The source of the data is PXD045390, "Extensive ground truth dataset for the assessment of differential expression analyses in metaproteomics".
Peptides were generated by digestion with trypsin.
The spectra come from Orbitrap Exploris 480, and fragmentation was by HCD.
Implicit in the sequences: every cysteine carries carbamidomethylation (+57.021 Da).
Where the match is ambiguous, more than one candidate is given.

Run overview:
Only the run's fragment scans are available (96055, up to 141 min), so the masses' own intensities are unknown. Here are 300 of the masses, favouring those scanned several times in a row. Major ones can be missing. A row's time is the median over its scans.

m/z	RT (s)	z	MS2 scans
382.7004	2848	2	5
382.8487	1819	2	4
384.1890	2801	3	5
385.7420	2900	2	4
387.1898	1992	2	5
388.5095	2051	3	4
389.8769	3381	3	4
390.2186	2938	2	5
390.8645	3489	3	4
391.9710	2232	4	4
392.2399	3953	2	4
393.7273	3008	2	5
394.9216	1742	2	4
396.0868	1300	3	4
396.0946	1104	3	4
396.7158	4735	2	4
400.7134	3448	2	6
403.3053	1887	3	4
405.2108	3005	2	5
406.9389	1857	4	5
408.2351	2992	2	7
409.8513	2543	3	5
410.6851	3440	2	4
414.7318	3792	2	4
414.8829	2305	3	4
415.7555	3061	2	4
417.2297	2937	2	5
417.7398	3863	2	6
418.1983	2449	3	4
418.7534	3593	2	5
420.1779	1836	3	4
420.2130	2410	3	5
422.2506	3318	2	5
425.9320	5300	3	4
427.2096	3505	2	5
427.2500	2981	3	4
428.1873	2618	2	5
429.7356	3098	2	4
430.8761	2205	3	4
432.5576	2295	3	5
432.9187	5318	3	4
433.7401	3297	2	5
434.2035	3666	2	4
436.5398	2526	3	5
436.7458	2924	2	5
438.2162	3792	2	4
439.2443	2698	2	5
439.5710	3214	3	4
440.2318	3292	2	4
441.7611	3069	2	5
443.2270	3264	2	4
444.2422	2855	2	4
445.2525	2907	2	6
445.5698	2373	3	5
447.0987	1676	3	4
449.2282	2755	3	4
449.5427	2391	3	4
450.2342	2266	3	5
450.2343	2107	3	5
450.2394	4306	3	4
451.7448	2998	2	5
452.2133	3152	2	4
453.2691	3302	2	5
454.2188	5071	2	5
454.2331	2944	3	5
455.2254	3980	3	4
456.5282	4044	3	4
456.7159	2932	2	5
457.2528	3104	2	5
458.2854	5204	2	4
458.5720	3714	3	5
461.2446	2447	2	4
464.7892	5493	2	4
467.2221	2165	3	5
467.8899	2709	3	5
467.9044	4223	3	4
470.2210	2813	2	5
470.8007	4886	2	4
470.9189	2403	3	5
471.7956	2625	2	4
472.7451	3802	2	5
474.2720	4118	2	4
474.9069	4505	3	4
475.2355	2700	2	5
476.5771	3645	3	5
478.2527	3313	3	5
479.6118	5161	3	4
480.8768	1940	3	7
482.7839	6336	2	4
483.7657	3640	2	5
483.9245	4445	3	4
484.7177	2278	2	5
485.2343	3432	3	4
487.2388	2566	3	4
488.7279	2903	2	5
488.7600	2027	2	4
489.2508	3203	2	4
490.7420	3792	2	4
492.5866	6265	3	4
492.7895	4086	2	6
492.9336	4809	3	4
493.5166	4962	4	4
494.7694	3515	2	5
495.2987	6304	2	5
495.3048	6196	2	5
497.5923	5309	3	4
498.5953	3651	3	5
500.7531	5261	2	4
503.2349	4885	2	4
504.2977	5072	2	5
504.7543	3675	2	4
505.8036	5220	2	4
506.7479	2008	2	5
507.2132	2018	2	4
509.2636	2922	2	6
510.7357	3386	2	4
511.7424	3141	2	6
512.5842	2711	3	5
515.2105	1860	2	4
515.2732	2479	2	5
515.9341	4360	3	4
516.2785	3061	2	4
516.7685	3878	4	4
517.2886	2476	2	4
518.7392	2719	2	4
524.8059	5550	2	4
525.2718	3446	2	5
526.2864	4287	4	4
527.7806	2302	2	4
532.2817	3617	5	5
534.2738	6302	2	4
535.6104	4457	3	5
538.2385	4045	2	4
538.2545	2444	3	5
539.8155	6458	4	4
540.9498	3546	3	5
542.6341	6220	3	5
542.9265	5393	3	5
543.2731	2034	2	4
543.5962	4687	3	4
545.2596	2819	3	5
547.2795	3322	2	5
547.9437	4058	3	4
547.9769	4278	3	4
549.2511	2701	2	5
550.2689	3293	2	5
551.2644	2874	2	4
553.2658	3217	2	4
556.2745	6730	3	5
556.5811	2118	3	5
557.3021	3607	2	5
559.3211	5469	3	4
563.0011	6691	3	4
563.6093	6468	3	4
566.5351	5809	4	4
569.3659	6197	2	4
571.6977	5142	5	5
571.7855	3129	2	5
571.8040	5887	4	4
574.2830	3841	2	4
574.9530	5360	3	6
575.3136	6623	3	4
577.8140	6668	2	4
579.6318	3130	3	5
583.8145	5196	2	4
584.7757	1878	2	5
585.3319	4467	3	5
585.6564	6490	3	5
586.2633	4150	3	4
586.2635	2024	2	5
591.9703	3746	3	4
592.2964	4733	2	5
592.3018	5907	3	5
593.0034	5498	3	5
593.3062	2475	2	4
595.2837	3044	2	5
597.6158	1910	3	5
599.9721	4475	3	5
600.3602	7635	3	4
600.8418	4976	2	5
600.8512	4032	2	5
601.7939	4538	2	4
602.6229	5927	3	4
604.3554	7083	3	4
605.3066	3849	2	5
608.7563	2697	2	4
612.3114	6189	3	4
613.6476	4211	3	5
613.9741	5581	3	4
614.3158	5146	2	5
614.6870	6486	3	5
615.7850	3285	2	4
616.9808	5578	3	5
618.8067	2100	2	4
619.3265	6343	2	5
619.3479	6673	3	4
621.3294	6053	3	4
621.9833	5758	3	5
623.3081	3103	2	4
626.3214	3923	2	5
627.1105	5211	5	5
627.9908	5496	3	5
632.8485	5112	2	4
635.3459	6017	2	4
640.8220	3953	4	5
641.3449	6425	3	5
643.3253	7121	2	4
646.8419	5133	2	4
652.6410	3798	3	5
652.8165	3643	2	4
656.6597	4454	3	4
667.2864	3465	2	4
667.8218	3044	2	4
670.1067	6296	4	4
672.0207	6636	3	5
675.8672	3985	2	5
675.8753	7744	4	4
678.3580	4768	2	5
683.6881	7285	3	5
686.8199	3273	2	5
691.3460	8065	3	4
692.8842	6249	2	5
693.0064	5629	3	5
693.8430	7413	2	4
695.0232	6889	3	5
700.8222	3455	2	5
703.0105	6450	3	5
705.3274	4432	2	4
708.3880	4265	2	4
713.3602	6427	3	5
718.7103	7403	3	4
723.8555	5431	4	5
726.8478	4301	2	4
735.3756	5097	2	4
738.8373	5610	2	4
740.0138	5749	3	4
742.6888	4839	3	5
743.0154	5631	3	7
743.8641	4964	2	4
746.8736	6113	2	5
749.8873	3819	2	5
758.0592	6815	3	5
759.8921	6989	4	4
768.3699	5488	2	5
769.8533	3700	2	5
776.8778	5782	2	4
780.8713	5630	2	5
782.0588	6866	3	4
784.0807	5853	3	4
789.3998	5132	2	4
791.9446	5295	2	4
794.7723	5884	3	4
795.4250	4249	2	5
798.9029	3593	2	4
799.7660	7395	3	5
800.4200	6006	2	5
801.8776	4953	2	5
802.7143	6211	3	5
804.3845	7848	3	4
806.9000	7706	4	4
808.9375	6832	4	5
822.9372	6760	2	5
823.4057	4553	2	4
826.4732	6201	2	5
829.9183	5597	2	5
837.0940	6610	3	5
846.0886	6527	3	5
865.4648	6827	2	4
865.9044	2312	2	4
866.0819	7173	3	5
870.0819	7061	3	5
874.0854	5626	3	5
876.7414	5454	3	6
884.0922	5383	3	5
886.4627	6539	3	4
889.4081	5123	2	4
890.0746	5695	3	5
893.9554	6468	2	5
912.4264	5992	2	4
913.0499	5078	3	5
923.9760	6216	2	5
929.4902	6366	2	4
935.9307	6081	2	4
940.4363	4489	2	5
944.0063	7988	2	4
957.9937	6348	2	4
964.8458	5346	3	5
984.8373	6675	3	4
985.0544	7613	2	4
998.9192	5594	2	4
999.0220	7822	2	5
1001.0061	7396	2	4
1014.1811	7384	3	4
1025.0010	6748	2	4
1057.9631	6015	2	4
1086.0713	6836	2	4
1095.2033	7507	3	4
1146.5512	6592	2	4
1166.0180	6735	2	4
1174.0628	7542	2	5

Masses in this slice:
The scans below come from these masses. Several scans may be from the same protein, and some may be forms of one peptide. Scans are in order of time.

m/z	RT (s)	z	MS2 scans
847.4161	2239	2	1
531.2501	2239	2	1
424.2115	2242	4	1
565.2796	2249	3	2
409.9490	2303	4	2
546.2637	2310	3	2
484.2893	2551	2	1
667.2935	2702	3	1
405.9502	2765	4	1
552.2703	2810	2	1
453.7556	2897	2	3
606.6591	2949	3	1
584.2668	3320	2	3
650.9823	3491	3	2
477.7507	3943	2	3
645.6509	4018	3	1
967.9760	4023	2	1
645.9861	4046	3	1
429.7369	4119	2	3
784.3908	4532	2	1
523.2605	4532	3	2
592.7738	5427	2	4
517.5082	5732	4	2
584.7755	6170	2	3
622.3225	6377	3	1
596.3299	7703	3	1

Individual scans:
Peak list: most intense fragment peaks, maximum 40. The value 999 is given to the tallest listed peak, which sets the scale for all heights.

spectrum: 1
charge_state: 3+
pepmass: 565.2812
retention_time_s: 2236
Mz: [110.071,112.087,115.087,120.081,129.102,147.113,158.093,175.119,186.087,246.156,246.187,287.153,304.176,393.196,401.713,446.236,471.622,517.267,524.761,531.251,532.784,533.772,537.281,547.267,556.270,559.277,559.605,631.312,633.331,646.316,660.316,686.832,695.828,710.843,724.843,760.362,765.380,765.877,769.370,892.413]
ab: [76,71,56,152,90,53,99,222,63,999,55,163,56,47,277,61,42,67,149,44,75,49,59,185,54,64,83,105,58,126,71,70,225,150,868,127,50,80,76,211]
Sequences that fit: {"FRETVSGDREAAEAR": "near certain, 99%"}
Fragment matches: y1 175.119, y2 246.156, y4 446.236, y5 517.267, y6 646.316, y7²⁺ 401.713, y10²⁺ 531.251, y12²⁺ 631.312, y13²⁺ 695.828, b2 304.176, b5 633.331, b8 892.413, b9²⁺ 524.761, b12²⁺ 660.316, b13²⁺ 724.843, b14²⁺ 760.362, y1-NH3 158.093, y7-NH3²⁺ 393.196, y13-H2O²⁺ 686.832, b2-NH3 287.153, precursor-H2O³⁺ 559.277, precursor-NH3³⁺ 559.605, imm(R-NH3) 112.087, imm(F) 120.081

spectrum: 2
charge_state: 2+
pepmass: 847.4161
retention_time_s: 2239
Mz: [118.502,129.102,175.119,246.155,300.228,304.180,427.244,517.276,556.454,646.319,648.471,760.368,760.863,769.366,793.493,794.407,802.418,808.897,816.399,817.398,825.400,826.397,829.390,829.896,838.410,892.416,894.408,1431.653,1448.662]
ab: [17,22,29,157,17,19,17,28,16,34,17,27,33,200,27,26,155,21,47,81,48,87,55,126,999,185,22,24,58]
Same neutral mass as scan 1, at another charge and at about the same time. Recurring here: that scan's b2, b8, b14²⁺, y1, y2, y5 and y6.
Sequences that fit: {"FRETVSGDREAAEAR": "very likely, 90%"}
Fragment matches: y1 175.119, y2 246.155, y5 517.276, y6 646.319, y7 802.418, b2 304.180, b8 892.416, b13 1448.662, b14²⁺ 760.368, b13-NH3 1431.653, precursor-H2O²⁺ 838.410, b14²⁺ 13C 760.863

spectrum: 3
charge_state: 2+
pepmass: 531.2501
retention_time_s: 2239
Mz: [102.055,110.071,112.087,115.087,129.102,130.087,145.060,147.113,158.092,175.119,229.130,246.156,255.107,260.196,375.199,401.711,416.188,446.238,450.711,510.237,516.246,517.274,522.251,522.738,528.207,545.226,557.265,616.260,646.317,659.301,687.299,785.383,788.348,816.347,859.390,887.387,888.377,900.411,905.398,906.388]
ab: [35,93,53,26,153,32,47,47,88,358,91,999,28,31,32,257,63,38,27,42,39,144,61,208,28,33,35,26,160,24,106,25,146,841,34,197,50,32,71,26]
Compared with scan 2, the neutral mass is about 632.33 Da lighter. The peaks in common include scan 2's y1, y2, y5 and y6. Moved by the same mass: scan 2's b13 to 816.347 (b8 here).
Sequences that fit: {"SGDREAAEAR": "near certain, 99%"}
Fragment matches: y1 175.119, y2 246.156, y3 375.199, y4 446.238, y5 517.274, y6 646.317, y7²⁺ 401.711, b2 145.060, b4 416.188, b5 545.226, b6 616.260, b7 687.299, b8 816.347, b9 887.387, y1-NH3 158.092, y2-NH3 229.130, y7-NH3 785.383, y8-NH3 900.411, y8-NH3²⁺ 450.711, b5-NH3 528.207, a8 788.348, a9 859.390, precursor-H2O²⁺ 522.251, precursor-NH3²⁺ 522.738, imm(E) 102.055, imm(R-NH3) 112.087

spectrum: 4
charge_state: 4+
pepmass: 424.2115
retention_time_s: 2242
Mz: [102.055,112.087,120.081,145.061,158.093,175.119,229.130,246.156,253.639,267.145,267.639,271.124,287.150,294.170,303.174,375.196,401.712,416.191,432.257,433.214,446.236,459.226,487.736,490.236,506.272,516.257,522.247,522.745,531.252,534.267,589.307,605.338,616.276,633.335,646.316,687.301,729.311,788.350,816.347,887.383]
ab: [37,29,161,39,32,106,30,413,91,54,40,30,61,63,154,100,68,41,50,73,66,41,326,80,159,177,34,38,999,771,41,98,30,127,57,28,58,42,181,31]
Same neutral mass as scan 2, in a different charge state and at about the same time. Shared peaks include that scan's y1, y2 and y6.
Sequences that fit: {"FRETVSGDREAAEAR": "near certain, 99%"}
Fragment matches: y1 175.119, y2 246.156, y3 375.196, y4 446.236, y6 646.316, y7²⁺ 401.712, y8²⁺ 459.226, y9²⁺ 487.736, y10²⁺ 531.252, y14³⁺ 516.257, b4 534.267, b4²⁺ 267.639, b5 633.335, y1-NH3 158.093, y2-NH3 229.130, y10-H2O²⁺ 522.247, b2-NH3 287.150, b3-NH3 416.191, a4 506.272, a5 605.338, internal-SG 145.061, imm(E) 102.055, imm(R-NH3) 112.087, imm(F) 120.081, y10-H2O²⁺ 13C 522.745

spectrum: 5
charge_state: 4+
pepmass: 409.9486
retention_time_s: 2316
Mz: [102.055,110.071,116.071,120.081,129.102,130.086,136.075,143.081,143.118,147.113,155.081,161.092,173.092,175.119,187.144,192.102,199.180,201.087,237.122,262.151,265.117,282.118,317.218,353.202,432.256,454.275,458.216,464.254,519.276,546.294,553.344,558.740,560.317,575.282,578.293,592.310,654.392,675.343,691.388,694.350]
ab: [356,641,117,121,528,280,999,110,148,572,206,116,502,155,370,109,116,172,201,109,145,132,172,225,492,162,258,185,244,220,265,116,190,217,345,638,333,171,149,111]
Sequences that fit: {"AEGSHPGGIHIEM[Oxidation]TGK": "very likely, 90%"}
Fragment matches: y1 147.113, y6 694.350, y11²⁺ 578.293, b2 201.087, y1-H2O 129.102, y1-NH3 130.086, y11-CH4SO²⁺ 546.294, a2 173.092, internal-GSH 282.118, imm(E) 102.055, imm(H) 110.071

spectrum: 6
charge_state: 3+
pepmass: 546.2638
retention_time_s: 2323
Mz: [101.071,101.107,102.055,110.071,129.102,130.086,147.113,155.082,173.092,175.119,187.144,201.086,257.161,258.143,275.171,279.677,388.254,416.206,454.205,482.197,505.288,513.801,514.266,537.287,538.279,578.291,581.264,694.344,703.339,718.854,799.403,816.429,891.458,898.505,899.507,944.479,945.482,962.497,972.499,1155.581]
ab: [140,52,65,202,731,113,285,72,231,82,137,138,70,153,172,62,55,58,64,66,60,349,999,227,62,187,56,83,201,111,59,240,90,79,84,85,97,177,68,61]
The same neutral mass as scan 5, in a different charge state and at about the same time. The peaks in common include scan 5's b2, y1, y6 and y11²⁺.
Sequences that fit: {"AEGSHPGGIHIEM[Oxidation]TGK": "very likely, 90%"}
Fragment matches: y1 147.113, y5 581.264, y6 694.344, y7²⁺ 416.206, y8 944.479, y11 1155.581, y11²⁺ 578.291, y14²⁺ 718.854, b2 201.086, b5 482.197, y1-H2O 129.102, y1-NH3 130.086, a2 173.092, a5 454.205, imm(K) 101.107, imm(E) 102.055, imm(H) 110.071, y8 13C 945.482
Further peaks fit a co-eluting peptide: KAM[Oxidation]ENLLQK [z=2] - y2 275.171, y3 388.254, b6 703.339, b7 816.429, y7 891.458, y8 962.497

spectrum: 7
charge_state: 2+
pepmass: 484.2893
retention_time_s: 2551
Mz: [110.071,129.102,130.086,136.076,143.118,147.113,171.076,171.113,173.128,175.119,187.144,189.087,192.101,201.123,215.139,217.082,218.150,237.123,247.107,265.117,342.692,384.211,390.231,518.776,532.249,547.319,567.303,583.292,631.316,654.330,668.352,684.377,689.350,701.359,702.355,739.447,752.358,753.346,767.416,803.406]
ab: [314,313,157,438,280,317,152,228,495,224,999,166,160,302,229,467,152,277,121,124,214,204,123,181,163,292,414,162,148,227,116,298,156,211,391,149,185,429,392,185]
Sequences that fit: {"VAIHTLGTR": "near certain, 99%"}
Fragment matches: y1 175.119, y5 547.319, y6 684.377, y6²⁺ 342.692, b2 171.113, y7-H2O²⁺ 390.231, a2 143.118, imm(H) 110.071

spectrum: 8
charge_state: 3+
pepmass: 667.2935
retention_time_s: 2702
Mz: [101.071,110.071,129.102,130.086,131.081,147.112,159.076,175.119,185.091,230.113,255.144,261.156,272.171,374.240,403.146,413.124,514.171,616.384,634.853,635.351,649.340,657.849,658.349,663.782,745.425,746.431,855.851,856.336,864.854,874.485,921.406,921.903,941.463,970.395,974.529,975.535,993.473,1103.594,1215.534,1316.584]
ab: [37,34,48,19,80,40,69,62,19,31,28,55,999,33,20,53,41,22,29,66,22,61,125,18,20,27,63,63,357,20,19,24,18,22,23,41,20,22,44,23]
Sequences that fit: {"SAEDLQDRYHTHCDPR": "very likely, 85%"}
Fragment matches: y1 175.119, y2 272.171, y14²⁺ 921.406, b2 159.076, b4 403.146, b10 1215.534, b11 1316.584, b14²⁺ 864.854, y2-NH3 255.144, b14-H2O²⁺ 855.851, b14-NH3²⁺ 856.336, a2 131.081, internal-HCD 413.124, internal-THCD 514.171, imm(Q) 101.071, imm(H) 110.071, y14²⁺ 13C 921.903

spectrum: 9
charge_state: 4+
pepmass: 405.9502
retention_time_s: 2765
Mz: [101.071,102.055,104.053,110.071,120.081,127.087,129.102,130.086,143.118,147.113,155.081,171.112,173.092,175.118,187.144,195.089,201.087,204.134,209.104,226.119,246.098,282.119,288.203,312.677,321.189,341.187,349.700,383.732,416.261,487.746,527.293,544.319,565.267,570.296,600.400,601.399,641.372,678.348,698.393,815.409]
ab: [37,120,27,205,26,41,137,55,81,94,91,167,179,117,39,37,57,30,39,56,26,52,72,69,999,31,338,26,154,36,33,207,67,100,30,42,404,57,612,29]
Relative to scan 5, the neutral mass is about 15.99 Da lighter. The peaks in common include scan 5's b2 and y1. Shifted by that mass, divided by the ion's charge: that scan's y6 to 678.348, y11²⁺ to 570.296.
Sequences that fit: {"AEGSHPGGIHIEMTGK": "very likely, 90%"}
Fragment matches: y1 147.113, y2 204.134, y5 565.267, y6 678.348, y7 815.409, y11²⁺ 570.296, b2 201.087, y1-H2O 129.102, y1-NH3 130.086, a2 173.092, imm(E) 102.055, imm(M) 104.053, imm(H) 110.071

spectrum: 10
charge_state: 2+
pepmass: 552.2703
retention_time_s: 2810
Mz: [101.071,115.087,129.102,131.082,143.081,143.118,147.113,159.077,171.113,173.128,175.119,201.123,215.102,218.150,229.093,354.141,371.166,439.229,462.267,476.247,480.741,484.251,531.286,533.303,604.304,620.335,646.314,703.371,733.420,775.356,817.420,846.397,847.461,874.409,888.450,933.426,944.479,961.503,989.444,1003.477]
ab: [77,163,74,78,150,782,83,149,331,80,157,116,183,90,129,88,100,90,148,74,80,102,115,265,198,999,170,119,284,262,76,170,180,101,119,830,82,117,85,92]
Sequences that fit: {"AVSAEDLQDR": "near certain, 99%"}
Fragment matches: y1 175.119, y4 531.286, y5 646.314, y6 775.356, y7 846.397, y8 933.426, b2 171.113, a2 143.118, imm(Q) 101.071
Further peaks fit a co-eluting peptide: AANNLSASSLR [z=2] - b2 143.081, b4 371.166, y4 462.267, b5 484.251, y5 533.303, y6 620.335, y7 733.420, y8 847.461, y9 961.503

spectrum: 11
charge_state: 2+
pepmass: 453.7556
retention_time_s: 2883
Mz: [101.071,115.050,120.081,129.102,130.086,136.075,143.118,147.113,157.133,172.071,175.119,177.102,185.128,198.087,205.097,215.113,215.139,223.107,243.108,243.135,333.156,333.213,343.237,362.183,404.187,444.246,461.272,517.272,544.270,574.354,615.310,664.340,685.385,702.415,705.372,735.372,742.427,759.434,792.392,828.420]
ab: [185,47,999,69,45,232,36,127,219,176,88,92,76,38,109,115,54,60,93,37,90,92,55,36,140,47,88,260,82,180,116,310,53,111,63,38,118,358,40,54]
Sequences that fit: {"FGQIQSVK": "near certain, 99%"}
Fragment matches: y1 147.113, y3 333.213, y4 461.272, y5 574.354, y6 702.415, y7 759.434, b2 205.097, b3 333.156, y1-H2O 129.102, y1-NH3 130.086, y4-NH3 444.246, y6-NH3 685.385, a2 177.102, imm(Q) 101.071, imm(F) 120.081
Further peaks fit a co-eluting peptide: GGGAFLNDR [z=2] - b2 115.050, b3 172.071, y1 175.119, b4 243.108, y3 404.187, y4 517.272, y5 664.340

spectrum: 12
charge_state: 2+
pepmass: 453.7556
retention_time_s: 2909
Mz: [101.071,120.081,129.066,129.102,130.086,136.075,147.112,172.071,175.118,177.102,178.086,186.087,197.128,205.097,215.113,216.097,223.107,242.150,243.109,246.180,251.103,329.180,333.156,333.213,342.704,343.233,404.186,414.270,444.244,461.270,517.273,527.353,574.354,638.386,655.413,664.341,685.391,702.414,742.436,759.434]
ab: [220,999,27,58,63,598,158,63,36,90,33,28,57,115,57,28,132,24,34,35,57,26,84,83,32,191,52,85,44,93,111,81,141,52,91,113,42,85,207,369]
Same precursor as scan 11 and at about the same time. The peaks in common include that scan's b2, b3, y1, y3, y4, y5, y6 and y7.
Sequences that fit: {"FGQIQSVK": "near certain, 99%"}
Fragment matches: y1 147.112, y2 246.180, y3 333.213, y4 461.270, y5 574.354, y6 702.414, y7 759.434, b2 205.097, b3 333.156, y1-H2O 129.102, y1-NH3 130.086, y4-NH3 444.244, y6-NH3 685.391, y6-H2O²⁺ 342.704, a2 177.102, internal-GQ 186.087, internal-QS 216.097, internal-QI 242.150, internal-IQS 329.180, imm(Q) 101.071, imm(F) 120.081
Further peaks fit a co-eluting peptide: GGGAFLNDR [z=2] - b3 172.071, y1 175.118, b4 243.109, y3 404.186, y4 517.273, y5 664.341

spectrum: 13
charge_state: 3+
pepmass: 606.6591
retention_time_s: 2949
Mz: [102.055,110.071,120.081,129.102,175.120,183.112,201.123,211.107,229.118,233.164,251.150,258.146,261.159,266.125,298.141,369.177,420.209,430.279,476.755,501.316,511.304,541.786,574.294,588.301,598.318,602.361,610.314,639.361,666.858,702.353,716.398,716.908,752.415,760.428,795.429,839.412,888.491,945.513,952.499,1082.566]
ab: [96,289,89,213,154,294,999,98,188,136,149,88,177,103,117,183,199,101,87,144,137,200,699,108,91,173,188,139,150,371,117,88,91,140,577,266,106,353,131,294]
Sequences that fit: {"EVSAVIHHGGAGTTAAALR": "near certain, 99%"}
Fragment matches: y1 175.120, y4 430.279, y5 501.316, y6 602.361, y8 760.428, y10 888.491, y11 945.513, y12 1082.566, y12²⁺ 541.786, y13²⁺ 610.314, y14²⁺ 666.858, y15²⁺ 716.398, y17²⁺ 795.429, b2 229.118, b2-H2O 211.107, b3-H2O 298.141, b4-H2O 369.177, a1 102.055, a2 201.123, internal-IH 251.150, internal-VSA 258.146, imm(H) 110.071
Further peaks fit a co-eluting peptide: FLLHQPSGGTR [z=2] - b2 261.159, b4 511.304, y6 574.294, b5 639.361, y7 702.353, y8 839.412, y9 952.499

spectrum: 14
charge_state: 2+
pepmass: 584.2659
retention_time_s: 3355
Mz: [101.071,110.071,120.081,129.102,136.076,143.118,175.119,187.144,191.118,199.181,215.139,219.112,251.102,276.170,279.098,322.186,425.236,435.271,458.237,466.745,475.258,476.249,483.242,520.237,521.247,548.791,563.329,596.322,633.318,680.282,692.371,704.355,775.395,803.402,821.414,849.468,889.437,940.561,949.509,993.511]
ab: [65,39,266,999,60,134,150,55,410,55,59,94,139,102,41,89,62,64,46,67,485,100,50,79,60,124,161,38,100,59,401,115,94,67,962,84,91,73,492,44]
Sequences that fit: {"DYNAALSEER": "very likely, 90%"}
Fragment matches: y1 175.119, y4 520.237, y5 633.318, y6 704.355, y7 775.395, y8 889.437, b2 279.098, a2 251.102, imm(Y) 136.076
Further peaks fit a co-eluting peptide: AFKEEQIFR [z=2] - b2 219.112, y2 322.186, y3 435.271, b4 476.249, y4 563.329, y5 692.371, y6 821.414, y7 949.509

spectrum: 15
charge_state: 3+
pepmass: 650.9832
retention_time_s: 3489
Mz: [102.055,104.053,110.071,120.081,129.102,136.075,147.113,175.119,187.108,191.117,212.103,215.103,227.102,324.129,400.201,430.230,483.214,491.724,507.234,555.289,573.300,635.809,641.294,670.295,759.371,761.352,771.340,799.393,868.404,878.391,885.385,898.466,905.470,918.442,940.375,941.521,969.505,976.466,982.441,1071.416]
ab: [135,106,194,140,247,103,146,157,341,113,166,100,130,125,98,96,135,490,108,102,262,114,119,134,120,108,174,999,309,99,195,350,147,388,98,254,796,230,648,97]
Sequences that fit: {"RTDLSPEVAPNTYNAM[Oxidation]R": "near certain, 99%"}
Fragment matches: y1 175.119, y4 507.234, y5 670.295, y6 771.340, y7 885.385, y8 982.441, y8²⁺ 491.724, y11²⁺ 641.294, b5 573.300, b7 799.393, b7²⁺ 400.201, b8 898.466, b9 969.505, y8-CH4SO 918.442, y8-NH3²⁺ 483.214, b5-H2O 555.289, internal-PN 212.103, internal-PE 227.102, imm(E) 102.055, imm(M) 104.053, imm(Y) 136.075

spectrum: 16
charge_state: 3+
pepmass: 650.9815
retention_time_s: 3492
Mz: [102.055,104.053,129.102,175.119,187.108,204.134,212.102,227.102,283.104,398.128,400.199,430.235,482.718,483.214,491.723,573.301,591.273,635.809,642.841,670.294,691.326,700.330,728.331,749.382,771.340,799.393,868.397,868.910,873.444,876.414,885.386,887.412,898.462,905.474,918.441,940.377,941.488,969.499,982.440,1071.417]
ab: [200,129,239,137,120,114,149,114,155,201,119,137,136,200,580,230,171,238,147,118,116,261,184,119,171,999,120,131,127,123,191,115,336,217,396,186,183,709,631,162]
Same precursor as scan 15 and at about the same time. Shared peaks include that scan's b8, b9, y1, y5, y6, y7, y8 and y8²⁺.
Sequences that fit: {"RTDLSPEVAPNTYNAM[Oxidation]R": "near certain, 99%"}
Fragment matches: y1 175.119, y5 670.294, y6 771.340, y7 885.386, y8 982.440, y8²⁺ 491.723, b5 573.301, b7 799.393, b7²⁺ 400.199, b8 898.462, b9 969.499, y8-CH4SO 918.441, y8-H2O²⁺ 482.718, y8-NH3²⁺ 483.214, internal-PN 212.102, internal-PE 227.102, imm(E) 102.055, imm(M) 104.053

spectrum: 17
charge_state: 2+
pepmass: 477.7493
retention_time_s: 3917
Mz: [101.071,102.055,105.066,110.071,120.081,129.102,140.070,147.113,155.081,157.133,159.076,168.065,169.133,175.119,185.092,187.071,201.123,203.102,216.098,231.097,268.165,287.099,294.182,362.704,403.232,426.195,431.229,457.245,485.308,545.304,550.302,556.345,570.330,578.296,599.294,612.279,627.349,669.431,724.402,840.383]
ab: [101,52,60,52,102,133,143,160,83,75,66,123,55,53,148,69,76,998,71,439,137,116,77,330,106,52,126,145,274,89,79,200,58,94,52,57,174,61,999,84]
Sequences that fit: {"TEPGIYFK": "near certain, 99%"}
Fragment matches: y1 147.113, y2 294.182, y3 457.245, y4 570.330, y5 627.349, y6 724.402, y6²⁺ 362.704, b2 231.097, y1-H2O 129.102, a2 203.102, internal-PG 155.081, internal-PGI 268.165, internal-PGIY 431.229, internal-PGIYF 578.296, imm(E) 102.055, imm(F) 120.081

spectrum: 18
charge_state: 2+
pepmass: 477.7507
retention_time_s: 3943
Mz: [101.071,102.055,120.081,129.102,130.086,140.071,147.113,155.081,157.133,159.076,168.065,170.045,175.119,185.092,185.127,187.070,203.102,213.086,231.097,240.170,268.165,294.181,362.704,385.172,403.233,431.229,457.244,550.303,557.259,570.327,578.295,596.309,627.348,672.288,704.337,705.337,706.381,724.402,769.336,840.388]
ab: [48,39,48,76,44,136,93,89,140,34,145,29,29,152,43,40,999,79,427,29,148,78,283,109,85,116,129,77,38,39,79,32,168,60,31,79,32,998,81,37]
Same precursor as scan 17 and at about the same time. Shared peaks include scan 17's b2, y1, y2, y3, y4, y5, y6 and y6²⁺.
Sequences that fit: {"TEPGIYFK": "near certain, 99%"}
Fragment matches: y1 147.113, y2 294.181, y3 457.244, y4 570.327, y5 627.348, y6 724.402, y6²⁺ 362.704, b2 231.097, b4 385.172, y1-H2O 129.102, y1-NH3 130.086, b2-H2O 213.086, a2 203.102, internal-PG 155.081, internal-PGI 268.165, internal-PGIY 431.229, internal-PGIYF 578.295, imm(E) 102.055, imm(F) 120.081

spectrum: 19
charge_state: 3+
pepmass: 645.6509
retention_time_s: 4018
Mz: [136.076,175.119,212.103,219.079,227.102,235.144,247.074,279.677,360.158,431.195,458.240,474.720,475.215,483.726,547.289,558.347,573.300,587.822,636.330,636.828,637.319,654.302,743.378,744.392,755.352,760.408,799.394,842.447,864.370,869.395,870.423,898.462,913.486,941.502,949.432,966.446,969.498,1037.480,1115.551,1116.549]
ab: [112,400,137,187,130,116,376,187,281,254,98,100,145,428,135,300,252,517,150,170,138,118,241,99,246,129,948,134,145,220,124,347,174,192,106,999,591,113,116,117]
Relative to scan 16, this peptide measures about 15.99 Da lighter. The peaks in common include that scan's b5, b7, b8, b9 and y1. Shifted by that mass, divided by the ion's charge: that scan's y5 to 654.302, y6 to 755.352, y7 to 869.395, y8 to 966.446, y8²⁺ to 483.726.
Sequences that fit: {"RTDLSPEVAPNTYNAMR": "near certain, 99%"}
Fragment matches: y1 175.119, y5 654.302, y6 755.352, y7 869.395, y8 966.446, y8²⁺ 483.726, y9 1037.480, b5 573.300, b7 799.394, b8 898.462, b9 969.498, y8-H2O²⁺ 474.720, y8-NH3²⁺ 475.215, a9 941.502, internal-PN 212.103, internal-PE 227.102, imm(Y) 136.076
Further peaks fit a co-eluting peptide: DMLAVSDNLRR [z=2] - b2 247.074, b3 360.158, b4 431.195, y4 558.347, y6 760.408, b10 1115.551

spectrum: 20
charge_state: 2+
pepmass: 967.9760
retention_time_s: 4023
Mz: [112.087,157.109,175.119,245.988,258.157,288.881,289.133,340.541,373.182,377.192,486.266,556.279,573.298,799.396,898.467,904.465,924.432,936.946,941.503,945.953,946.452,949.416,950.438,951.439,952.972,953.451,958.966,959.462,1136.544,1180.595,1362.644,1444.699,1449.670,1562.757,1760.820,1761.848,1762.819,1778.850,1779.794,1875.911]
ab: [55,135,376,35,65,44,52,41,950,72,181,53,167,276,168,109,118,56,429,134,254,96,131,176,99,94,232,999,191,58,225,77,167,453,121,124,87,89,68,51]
The same neutral mass as scan 19, in a different charge state and at about the same time. The peaks in common include that scan's b5, b7, b8 and y1.
Sequences that fit: {"RTDLSPEVAPNTYNAMR": "near certain, 99%"}
Fragment matches: y1 175.119, y3 377.192, y10 1136.544, y12 1362.644, y13 1449.670, y14 1562.757, y16 1778.850, b2 258.157, b3 373.182, b4 486.266, b5 573.298, b7 799.396, b8 898.467, b11 1180.595, b13 1444.699, b16 1760.820, y1-H2O 157.109, y2-NH3 289.133, y8-NH3 949.416, b5-NH3 556.279, precursor-H2O²⁺ 958.966, precursor-NH3²⁺ 959.462, imm(R-NH3) 112.087

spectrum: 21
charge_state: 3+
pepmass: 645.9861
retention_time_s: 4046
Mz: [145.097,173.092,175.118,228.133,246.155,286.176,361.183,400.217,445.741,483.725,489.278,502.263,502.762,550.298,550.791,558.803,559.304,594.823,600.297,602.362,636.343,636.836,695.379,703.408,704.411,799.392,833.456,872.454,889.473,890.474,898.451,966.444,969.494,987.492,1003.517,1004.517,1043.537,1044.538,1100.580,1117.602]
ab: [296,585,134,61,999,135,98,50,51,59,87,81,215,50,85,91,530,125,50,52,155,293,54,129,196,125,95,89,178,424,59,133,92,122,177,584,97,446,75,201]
Sequences that fit: {"RTDLSPEVAPNTYNAMR isolated at M+1": "likely, 80%"}
Fragment matches: y1 175.118, y8 966.444, y8²⁺ 483.725, b7 799.392, b9 969.494

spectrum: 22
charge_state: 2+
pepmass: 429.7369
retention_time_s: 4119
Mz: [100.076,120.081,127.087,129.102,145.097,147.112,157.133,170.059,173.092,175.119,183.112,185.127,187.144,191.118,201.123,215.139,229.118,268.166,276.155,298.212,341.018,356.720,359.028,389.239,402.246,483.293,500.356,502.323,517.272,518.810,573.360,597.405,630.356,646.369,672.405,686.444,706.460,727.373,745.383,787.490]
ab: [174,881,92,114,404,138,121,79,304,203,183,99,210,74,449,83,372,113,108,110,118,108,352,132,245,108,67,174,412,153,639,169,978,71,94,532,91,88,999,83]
Sequences that fit: {"LDLDNIR": "very likely, 90%"}
Fragment matches: y1 175.119, y3 402.246, y4 517.272, y5 630.356, y6 745.383, b2 229.118, y6-H2O 727.373, a2 201.123

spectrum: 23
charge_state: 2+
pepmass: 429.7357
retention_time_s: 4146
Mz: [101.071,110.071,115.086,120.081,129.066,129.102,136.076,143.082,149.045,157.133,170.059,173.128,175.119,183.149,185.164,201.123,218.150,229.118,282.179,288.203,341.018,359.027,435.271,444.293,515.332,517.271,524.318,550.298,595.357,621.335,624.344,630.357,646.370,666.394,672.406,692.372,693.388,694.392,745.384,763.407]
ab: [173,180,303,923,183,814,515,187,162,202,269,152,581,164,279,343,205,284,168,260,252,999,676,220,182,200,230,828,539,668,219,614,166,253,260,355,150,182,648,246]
Same precursor as scan 22 and at about the same time. Shared peaks include that scan's b2, y1, y4, y5 and y6.
Sequences that fit: {"LDLDNIR": "very likely, 85%"}
Fragment matches: y1 175.119, y2 288.203, y4 517.271, y5 630.357, y6 745.384, b2 229.118, a2 201.123
Further peaks fit a co-eluting peptide: AGGKPLAAADFLR [z=3] - b2 129.066, y3 435.271, b6 524.318, y4 550.298, b7 595.357, y5 621.335, b8 666.394, y6 692.372, y7 763.407

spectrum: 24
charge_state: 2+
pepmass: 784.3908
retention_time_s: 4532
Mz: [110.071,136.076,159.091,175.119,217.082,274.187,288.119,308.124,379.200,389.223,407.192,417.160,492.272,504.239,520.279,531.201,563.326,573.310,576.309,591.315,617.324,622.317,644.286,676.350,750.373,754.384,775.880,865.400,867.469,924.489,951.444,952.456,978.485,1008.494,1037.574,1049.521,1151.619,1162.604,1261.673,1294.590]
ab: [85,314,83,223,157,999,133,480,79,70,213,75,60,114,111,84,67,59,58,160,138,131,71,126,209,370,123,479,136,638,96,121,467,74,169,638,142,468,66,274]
Sequences that fit: {"TDAENLGLHIDDVR": "near certain, 99%"}
Fragment matches: y1 175.119, y2 274.187, y4 504.239, y5 617.324, y6 754.384, y7 867.469, y8 924.489, y9 1037.574, y10 1151.619, y10²⁺ 576.309, y12²⁺ 676.350, b2 217.082, b3 288.119, b4 417.160, b5 531.201, b6 644.286, b9 951.444, b12 1294.590, precursor-NH3²⁺ 775.880, imm(H) 110.071

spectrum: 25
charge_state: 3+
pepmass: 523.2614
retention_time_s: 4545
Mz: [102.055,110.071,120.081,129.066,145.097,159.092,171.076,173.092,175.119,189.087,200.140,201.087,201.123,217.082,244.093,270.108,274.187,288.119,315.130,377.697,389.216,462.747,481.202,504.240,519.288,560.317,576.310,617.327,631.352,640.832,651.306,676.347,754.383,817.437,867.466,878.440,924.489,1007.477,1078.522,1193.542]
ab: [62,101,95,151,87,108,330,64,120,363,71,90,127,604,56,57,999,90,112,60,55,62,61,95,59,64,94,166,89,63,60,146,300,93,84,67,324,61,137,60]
Same neutral mass as scan 24, in a different charge state and at about the same time. The peaks in common include that scan's y2, y4, y5, y6, y7, y8, y10²⁺ and y12²⁺.
Sequences that fit: {"TDAENLGLHIDDVR": "near certain, 99%"}
Fragment matches: y1 175.119, y2 274.187, y3 389.216, y4 504.240, y5 617.327, y6 754.383, y6²⁺ 377.697, y7 867.466, y8 924.489, y8²⁺ 462.747, y9²⁺ 519.288, y10²⁺ 576.310, y11²⁺ 640.832, y12²⁺ 676.347, b2 217.082, b3 288.119, b3-H2O 270.108, a2 189.087, internal-AE-CO 173.092, internal-AE 201.087, internal-EN 244.093, internal-AEN 315.130, internal-HIDD 481.202, imm(E) 102.055, imm(H) 110.071

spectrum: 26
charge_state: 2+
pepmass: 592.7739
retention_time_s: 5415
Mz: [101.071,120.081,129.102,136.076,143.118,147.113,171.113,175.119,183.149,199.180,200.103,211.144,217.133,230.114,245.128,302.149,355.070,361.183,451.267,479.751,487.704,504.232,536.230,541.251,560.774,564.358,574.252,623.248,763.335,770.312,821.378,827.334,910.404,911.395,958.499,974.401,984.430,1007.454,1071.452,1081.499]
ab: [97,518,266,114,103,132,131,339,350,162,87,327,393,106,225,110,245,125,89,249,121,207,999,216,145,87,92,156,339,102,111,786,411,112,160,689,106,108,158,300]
Sequences that fit: {"LPFGFM[Oxidation]DADR": "near certain, 99%"}
Fragment matches: y1 175.119, y3 361.183, y5 623.248, y6 770.312, y7 827.334, y8 974.401, y8²⁺ 487.704, y9 1071.452, y9²⁺ 536.230, b2 211.144, y7-CH4SO 763.335, y8-CH4SO 910.404, y9-CH4SO 1007.454, y9-CH4SO²⁺ 504.232, a2 183.149, precursor-CH4SO²⁺ 560.774, internal-PF-CO 217.133, internal-PF 245.128, internal-PFG 302.149, imm(F) 120.081

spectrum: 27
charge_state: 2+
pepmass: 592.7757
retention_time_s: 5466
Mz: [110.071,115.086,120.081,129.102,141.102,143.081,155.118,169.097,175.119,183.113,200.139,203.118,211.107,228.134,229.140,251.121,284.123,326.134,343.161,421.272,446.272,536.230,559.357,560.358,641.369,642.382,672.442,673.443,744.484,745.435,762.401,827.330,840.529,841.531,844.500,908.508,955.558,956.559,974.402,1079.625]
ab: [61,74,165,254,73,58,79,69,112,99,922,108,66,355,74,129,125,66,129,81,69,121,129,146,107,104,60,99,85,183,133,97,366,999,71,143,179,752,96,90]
The same precursor as scan 26. Shared peaks include that scan's y1, y7, y8 and y9²⁺.
Sequences that fit: {"LPFGFM[Oxidation]DADR": "very likely, 90%"}
Fragment matches: y1 175.119, y7 827.330, y8 974.402, y9²⁺ 536.230, imm(F) 120.081
Further peaks fit a co-eluting peptide: NIDPAILVTAR [z=2] - b2 228.134, b3 343.161, y4 446.272, y5 559.357, y6 672.442, y8 840.529, y9 955.558

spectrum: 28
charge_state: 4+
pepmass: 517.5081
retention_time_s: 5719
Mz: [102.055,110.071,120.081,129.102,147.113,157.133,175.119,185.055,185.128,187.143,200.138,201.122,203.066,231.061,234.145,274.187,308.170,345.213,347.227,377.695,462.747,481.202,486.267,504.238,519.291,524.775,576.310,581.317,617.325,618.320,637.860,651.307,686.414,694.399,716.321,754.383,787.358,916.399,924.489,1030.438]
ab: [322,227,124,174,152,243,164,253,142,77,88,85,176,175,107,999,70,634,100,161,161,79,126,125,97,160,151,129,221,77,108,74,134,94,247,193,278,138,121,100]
Compared with scan 24, the neutral mass is about 499.24 Da heavier. The peaks in common include that scan's y1, y2, y4, y5, y6, y8 and y10²⁺. Moved by the same mass: scan 24's b2 to 716.321 (b6 here), b3 to 787.358 (b7 here), b4 to 916.399 (b8 here), b5 to 1030.438 (b9 here).
Sequences that fit: {"DDLRTDAENLGLHIDDVR": "near certain, 99%"}
Fragment matches: y1 175.119, y2 274.187, y4 504.238, y5 617.325, y6 754.383, y6²⁺ 377.695, y8 924.489, y8²⁺ 462.747, y9²⁺ 519.291, y10²⁺ 576.310, b2 231.061, b6 716.321, b7 787.358, b8 916.399, b9 1030.438, a2 203.066, internal-GLH 308.170, internal-HIDD 481.202, internal-DLRT 486.267, imm(E) 102.055, imm(H) 110.071

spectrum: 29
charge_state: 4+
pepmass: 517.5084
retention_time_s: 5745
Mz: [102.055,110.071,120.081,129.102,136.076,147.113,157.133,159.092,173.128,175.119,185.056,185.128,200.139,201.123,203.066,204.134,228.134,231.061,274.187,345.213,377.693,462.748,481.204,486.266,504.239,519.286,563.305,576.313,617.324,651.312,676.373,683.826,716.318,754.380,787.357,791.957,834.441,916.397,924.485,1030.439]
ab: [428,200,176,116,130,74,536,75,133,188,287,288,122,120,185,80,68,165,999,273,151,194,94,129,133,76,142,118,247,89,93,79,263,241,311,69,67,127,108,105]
Same precursor as scan 28 and at about the same time. Recurring here: scan 28's y4, y5, y6, y6²⁺, y8, y8²⁺, y9²⁺ and y10²⁺.
Sequences that fit: {"DDLRTDAENLGLHIDDVR": "near certain, 99%"}
Fragment matches: y1 175.119, y2 274.187, y4 504.239, y5 617.324, y6 754.380, y6²⁺ 377.693, y8 924.485, y8²⁺ 462.748, y9²⁺ 519.286, y10²⁺ 576.313, b2 231.061, b6 716.318, b7 787.357, b8 916.397, b9 1030.439, a2 203.066, internal-NL-CO 200.139, internal-NL 228.134, internal-HIDD 481.204, internal-DLRT 486.266, imm(E) 102.055, imm(H) 110.071

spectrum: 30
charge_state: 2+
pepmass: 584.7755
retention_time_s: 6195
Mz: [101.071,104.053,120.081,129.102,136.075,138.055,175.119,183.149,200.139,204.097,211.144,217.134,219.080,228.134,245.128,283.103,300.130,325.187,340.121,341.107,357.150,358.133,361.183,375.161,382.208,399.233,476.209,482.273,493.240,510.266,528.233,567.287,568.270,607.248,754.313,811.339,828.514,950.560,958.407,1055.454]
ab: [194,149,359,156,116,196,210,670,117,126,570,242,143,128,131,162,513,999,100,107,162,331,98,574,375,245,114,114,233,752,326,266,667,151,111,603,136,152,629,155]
Relative to scan 26, this peptide measures about 16.00 Da lighter. The peaks in common include scan 26's b2, y1 and y3. Shifted by that mass: that scan's y5 to 607.248, y6 to 754.313, y7 to 811.339, y8 to 958.407, y9 to 1055.454.
Sequences that fit: {"LPFGFMDADR": "near certain, 99%"}
Fragment matches: y1 175.119, y3 361.183, y4 476.209, y5 607.248, y6 754.313, y7 811.339, y8 958.407, y9 1055.454, y9²⁺ 528.233, b2 211.144, a2 183.149, imm(M) 104.053, imm(F) 120.081

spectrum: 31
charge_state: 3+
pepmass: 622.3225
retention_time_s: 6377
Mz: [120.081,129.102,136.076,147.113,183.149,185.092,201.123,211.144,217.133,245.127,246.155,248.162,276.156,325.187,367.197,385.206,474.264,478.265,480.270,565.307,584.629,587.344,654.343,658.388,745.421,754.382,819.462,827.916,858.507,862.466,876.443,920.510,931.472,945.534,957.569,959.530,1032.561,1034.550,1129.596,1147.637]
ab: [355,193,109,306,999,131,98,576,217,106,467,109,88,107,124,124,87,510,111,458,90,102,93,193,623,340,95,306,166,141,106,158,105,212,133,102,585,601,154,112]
Relative to scan 26, this peptide measures about 680.41 Da heavier. Shared peaks include that scan's b2. Moved by the same mass, divided by the ion's charge: scan 26's y8²⁺ to 827.916 (y14²⁺ here), y9²⁺ to 876.443 (y15²⁺ here).
Sequences that fit: {"LPFGFMDADRVQLVEK": "likely, 80%"}
Fragment matches: y1 147.113, y2 276.156, y13²⁺ 754.382, y14²⁺ 827.916, y15²⁺ 876.443, y15³⁺ 584.629, b2 211.144, y1-H2O 129.102, a2 183.149, imm(F) 120.081
Further peaks fit a co-eluting peptide: LPSSISALLDAR [z=2] - y2 246.155, b4 385.206, y4 474.264, y6 658.388, y7 745.421, y8 858.507, y9 945.534, y10 1032.561

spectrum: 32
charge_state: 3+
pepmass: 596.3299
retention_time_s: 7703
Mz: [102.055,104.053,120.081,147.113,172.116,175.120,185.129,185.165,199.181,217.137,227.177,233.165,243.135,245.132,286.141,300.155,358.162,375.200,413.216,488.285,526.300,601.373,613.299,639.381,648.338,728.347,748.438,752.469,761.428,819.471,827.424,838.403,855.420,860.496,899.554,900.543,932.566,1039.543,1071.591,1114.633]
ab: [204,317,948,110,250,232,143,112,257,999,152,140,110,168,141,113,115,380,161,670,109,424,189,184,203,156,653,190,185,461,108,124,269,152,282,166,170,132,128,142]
Sequences that fit: {"LNADQALELAFLLAER": "near certain, 98%"}
Fragment matches: y1 175.120, y3 375.200, y4 488.285, y5 601.373, y6 748.438, y7 819.471, y8 932.566, b6 613.299, b8 855.420, b10 1039.543, b8-NH3 838.403, a8 827.424, internal-AL 185.129, internal-LL-CO 199.181, internal-LL 227.177, internal-LE 243.135, imm(E) 102.055, imm(F) 120.081
Further peaks fit a co-eluting peptide: MIADLEDVFILLHEK [z=3] - y1 147.113, b2 245.132, y3 413.216, y4 526.300, y5 639.381, y6 752.469

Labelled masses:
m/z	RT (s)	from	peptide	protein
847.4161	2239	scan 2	FRETVSGDREAAEAR	hflC
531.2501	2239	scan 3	SGDREAAEAR	hflC
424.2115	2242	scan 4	FRETVSGDREAAEAR	hflC
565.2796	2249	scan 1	FRETVSGDREAAEAR	hflC
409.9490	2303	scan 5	AEGSHPGGIHIEM[Oxidation]TGK	Phospho-2-dehydro-3-deoxyheptonate aldolase (Q1MFU2)
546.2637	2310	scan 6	AEGSHPGGIHIEM[Oxidation]TGK	Phospho-2-dehydro-3-deoxyheptonate aldolase (Q1MFU2)
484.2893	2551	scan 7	VAIHTLGTR	Glycosyltransferase (Q1M653)
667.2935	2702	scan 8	SAEDLQDRYHTHCDPR	Phospho-2-dehydro-3-deoxyheptonate aldolase (Q1MFU2)
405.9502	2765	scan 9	AEGSHPGGIHIEMTGK	Phospho-2-dehydro-3-deoxyheptonate aldolase (Q1MFU2)
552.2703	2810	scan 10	AVSAEDLQDR	Phospho-2-dehydro-3-deoxyheptonate aldolase (Q1MFU2)
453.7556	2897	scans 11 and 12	FGQIQSVK	hflC
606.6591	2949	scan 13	EVSAVIHHGGAGTTAAALR	Glycosyltransferase (Q1M653)
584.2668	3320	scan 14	DYNAALSEER	hflC
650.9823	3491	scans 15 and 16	RTDLSPEVAPNTYNAM[Oxidation]R	hflC
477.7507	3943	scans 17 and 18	TEPGIYFK	hflC
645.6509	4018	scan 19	RTDLSPEVAPNTYNAMR	hflC
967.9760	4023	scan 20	RTDLSPEVAPNTYNAMR	hflC
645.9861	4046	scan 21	RTDLSPEVAPNTYNAMR isolated at M+1 (uncertain)	hflC, if the peptide is right
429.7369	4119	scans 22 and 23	LDLDNIR	hflC
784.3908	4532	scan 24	TDAENLGLHIDDVR	hflC
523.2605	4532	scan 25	TDAENLGLHIDDVR	hflC
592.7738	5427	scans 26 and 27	LPFGFM[Oxidation]DADR	hflC
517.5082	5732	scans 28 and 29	DDLRTDAENLGLHIDDVR	hflC
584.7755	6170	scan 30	LPFGFMDADR	hflC
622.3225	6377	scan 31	LPFGFMDADRVQLVEK (uncertain)	hflC, if the peptide is right
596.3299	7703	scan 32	LNADQALELAFLLAER	Phospho-2-dehydro-3-deoxyheptonate aldolase (Q1MFU2)

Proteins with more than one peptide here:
- Scans 1, 2, 3, 4, 11, 12, 14, 15, 16, 17, 18, 19, 20, 22, 23, 24, 25, 26, 27, 28, 29 and 30: 10 peptides of Protein HflC (hflC, Q1ME85, Rhizobium johnstonii). These scans cover residues 38-63, 74-80, 105-119, 136-145, 154-171 and 174-190 of its 321 residues. Scans 21 and 31 may belong here too.
- Scans 5, 6, 8, 9, 10 and 32: 4 peptides of Phospho-2-dehydro-3-deoxyheptonate aldolase (RL2692, Q1MFU2, Rhizobium johnstonii). These scans cover residues 384-399 and 410-443 of its 457 residues.
- Scans 7 and 13: 2 peptides of Glycosyltransferase (pRL110335, Q1M653, Rhizobium johnstonii). These scans cover residues 3-11 and 311-329 of its 413 residues.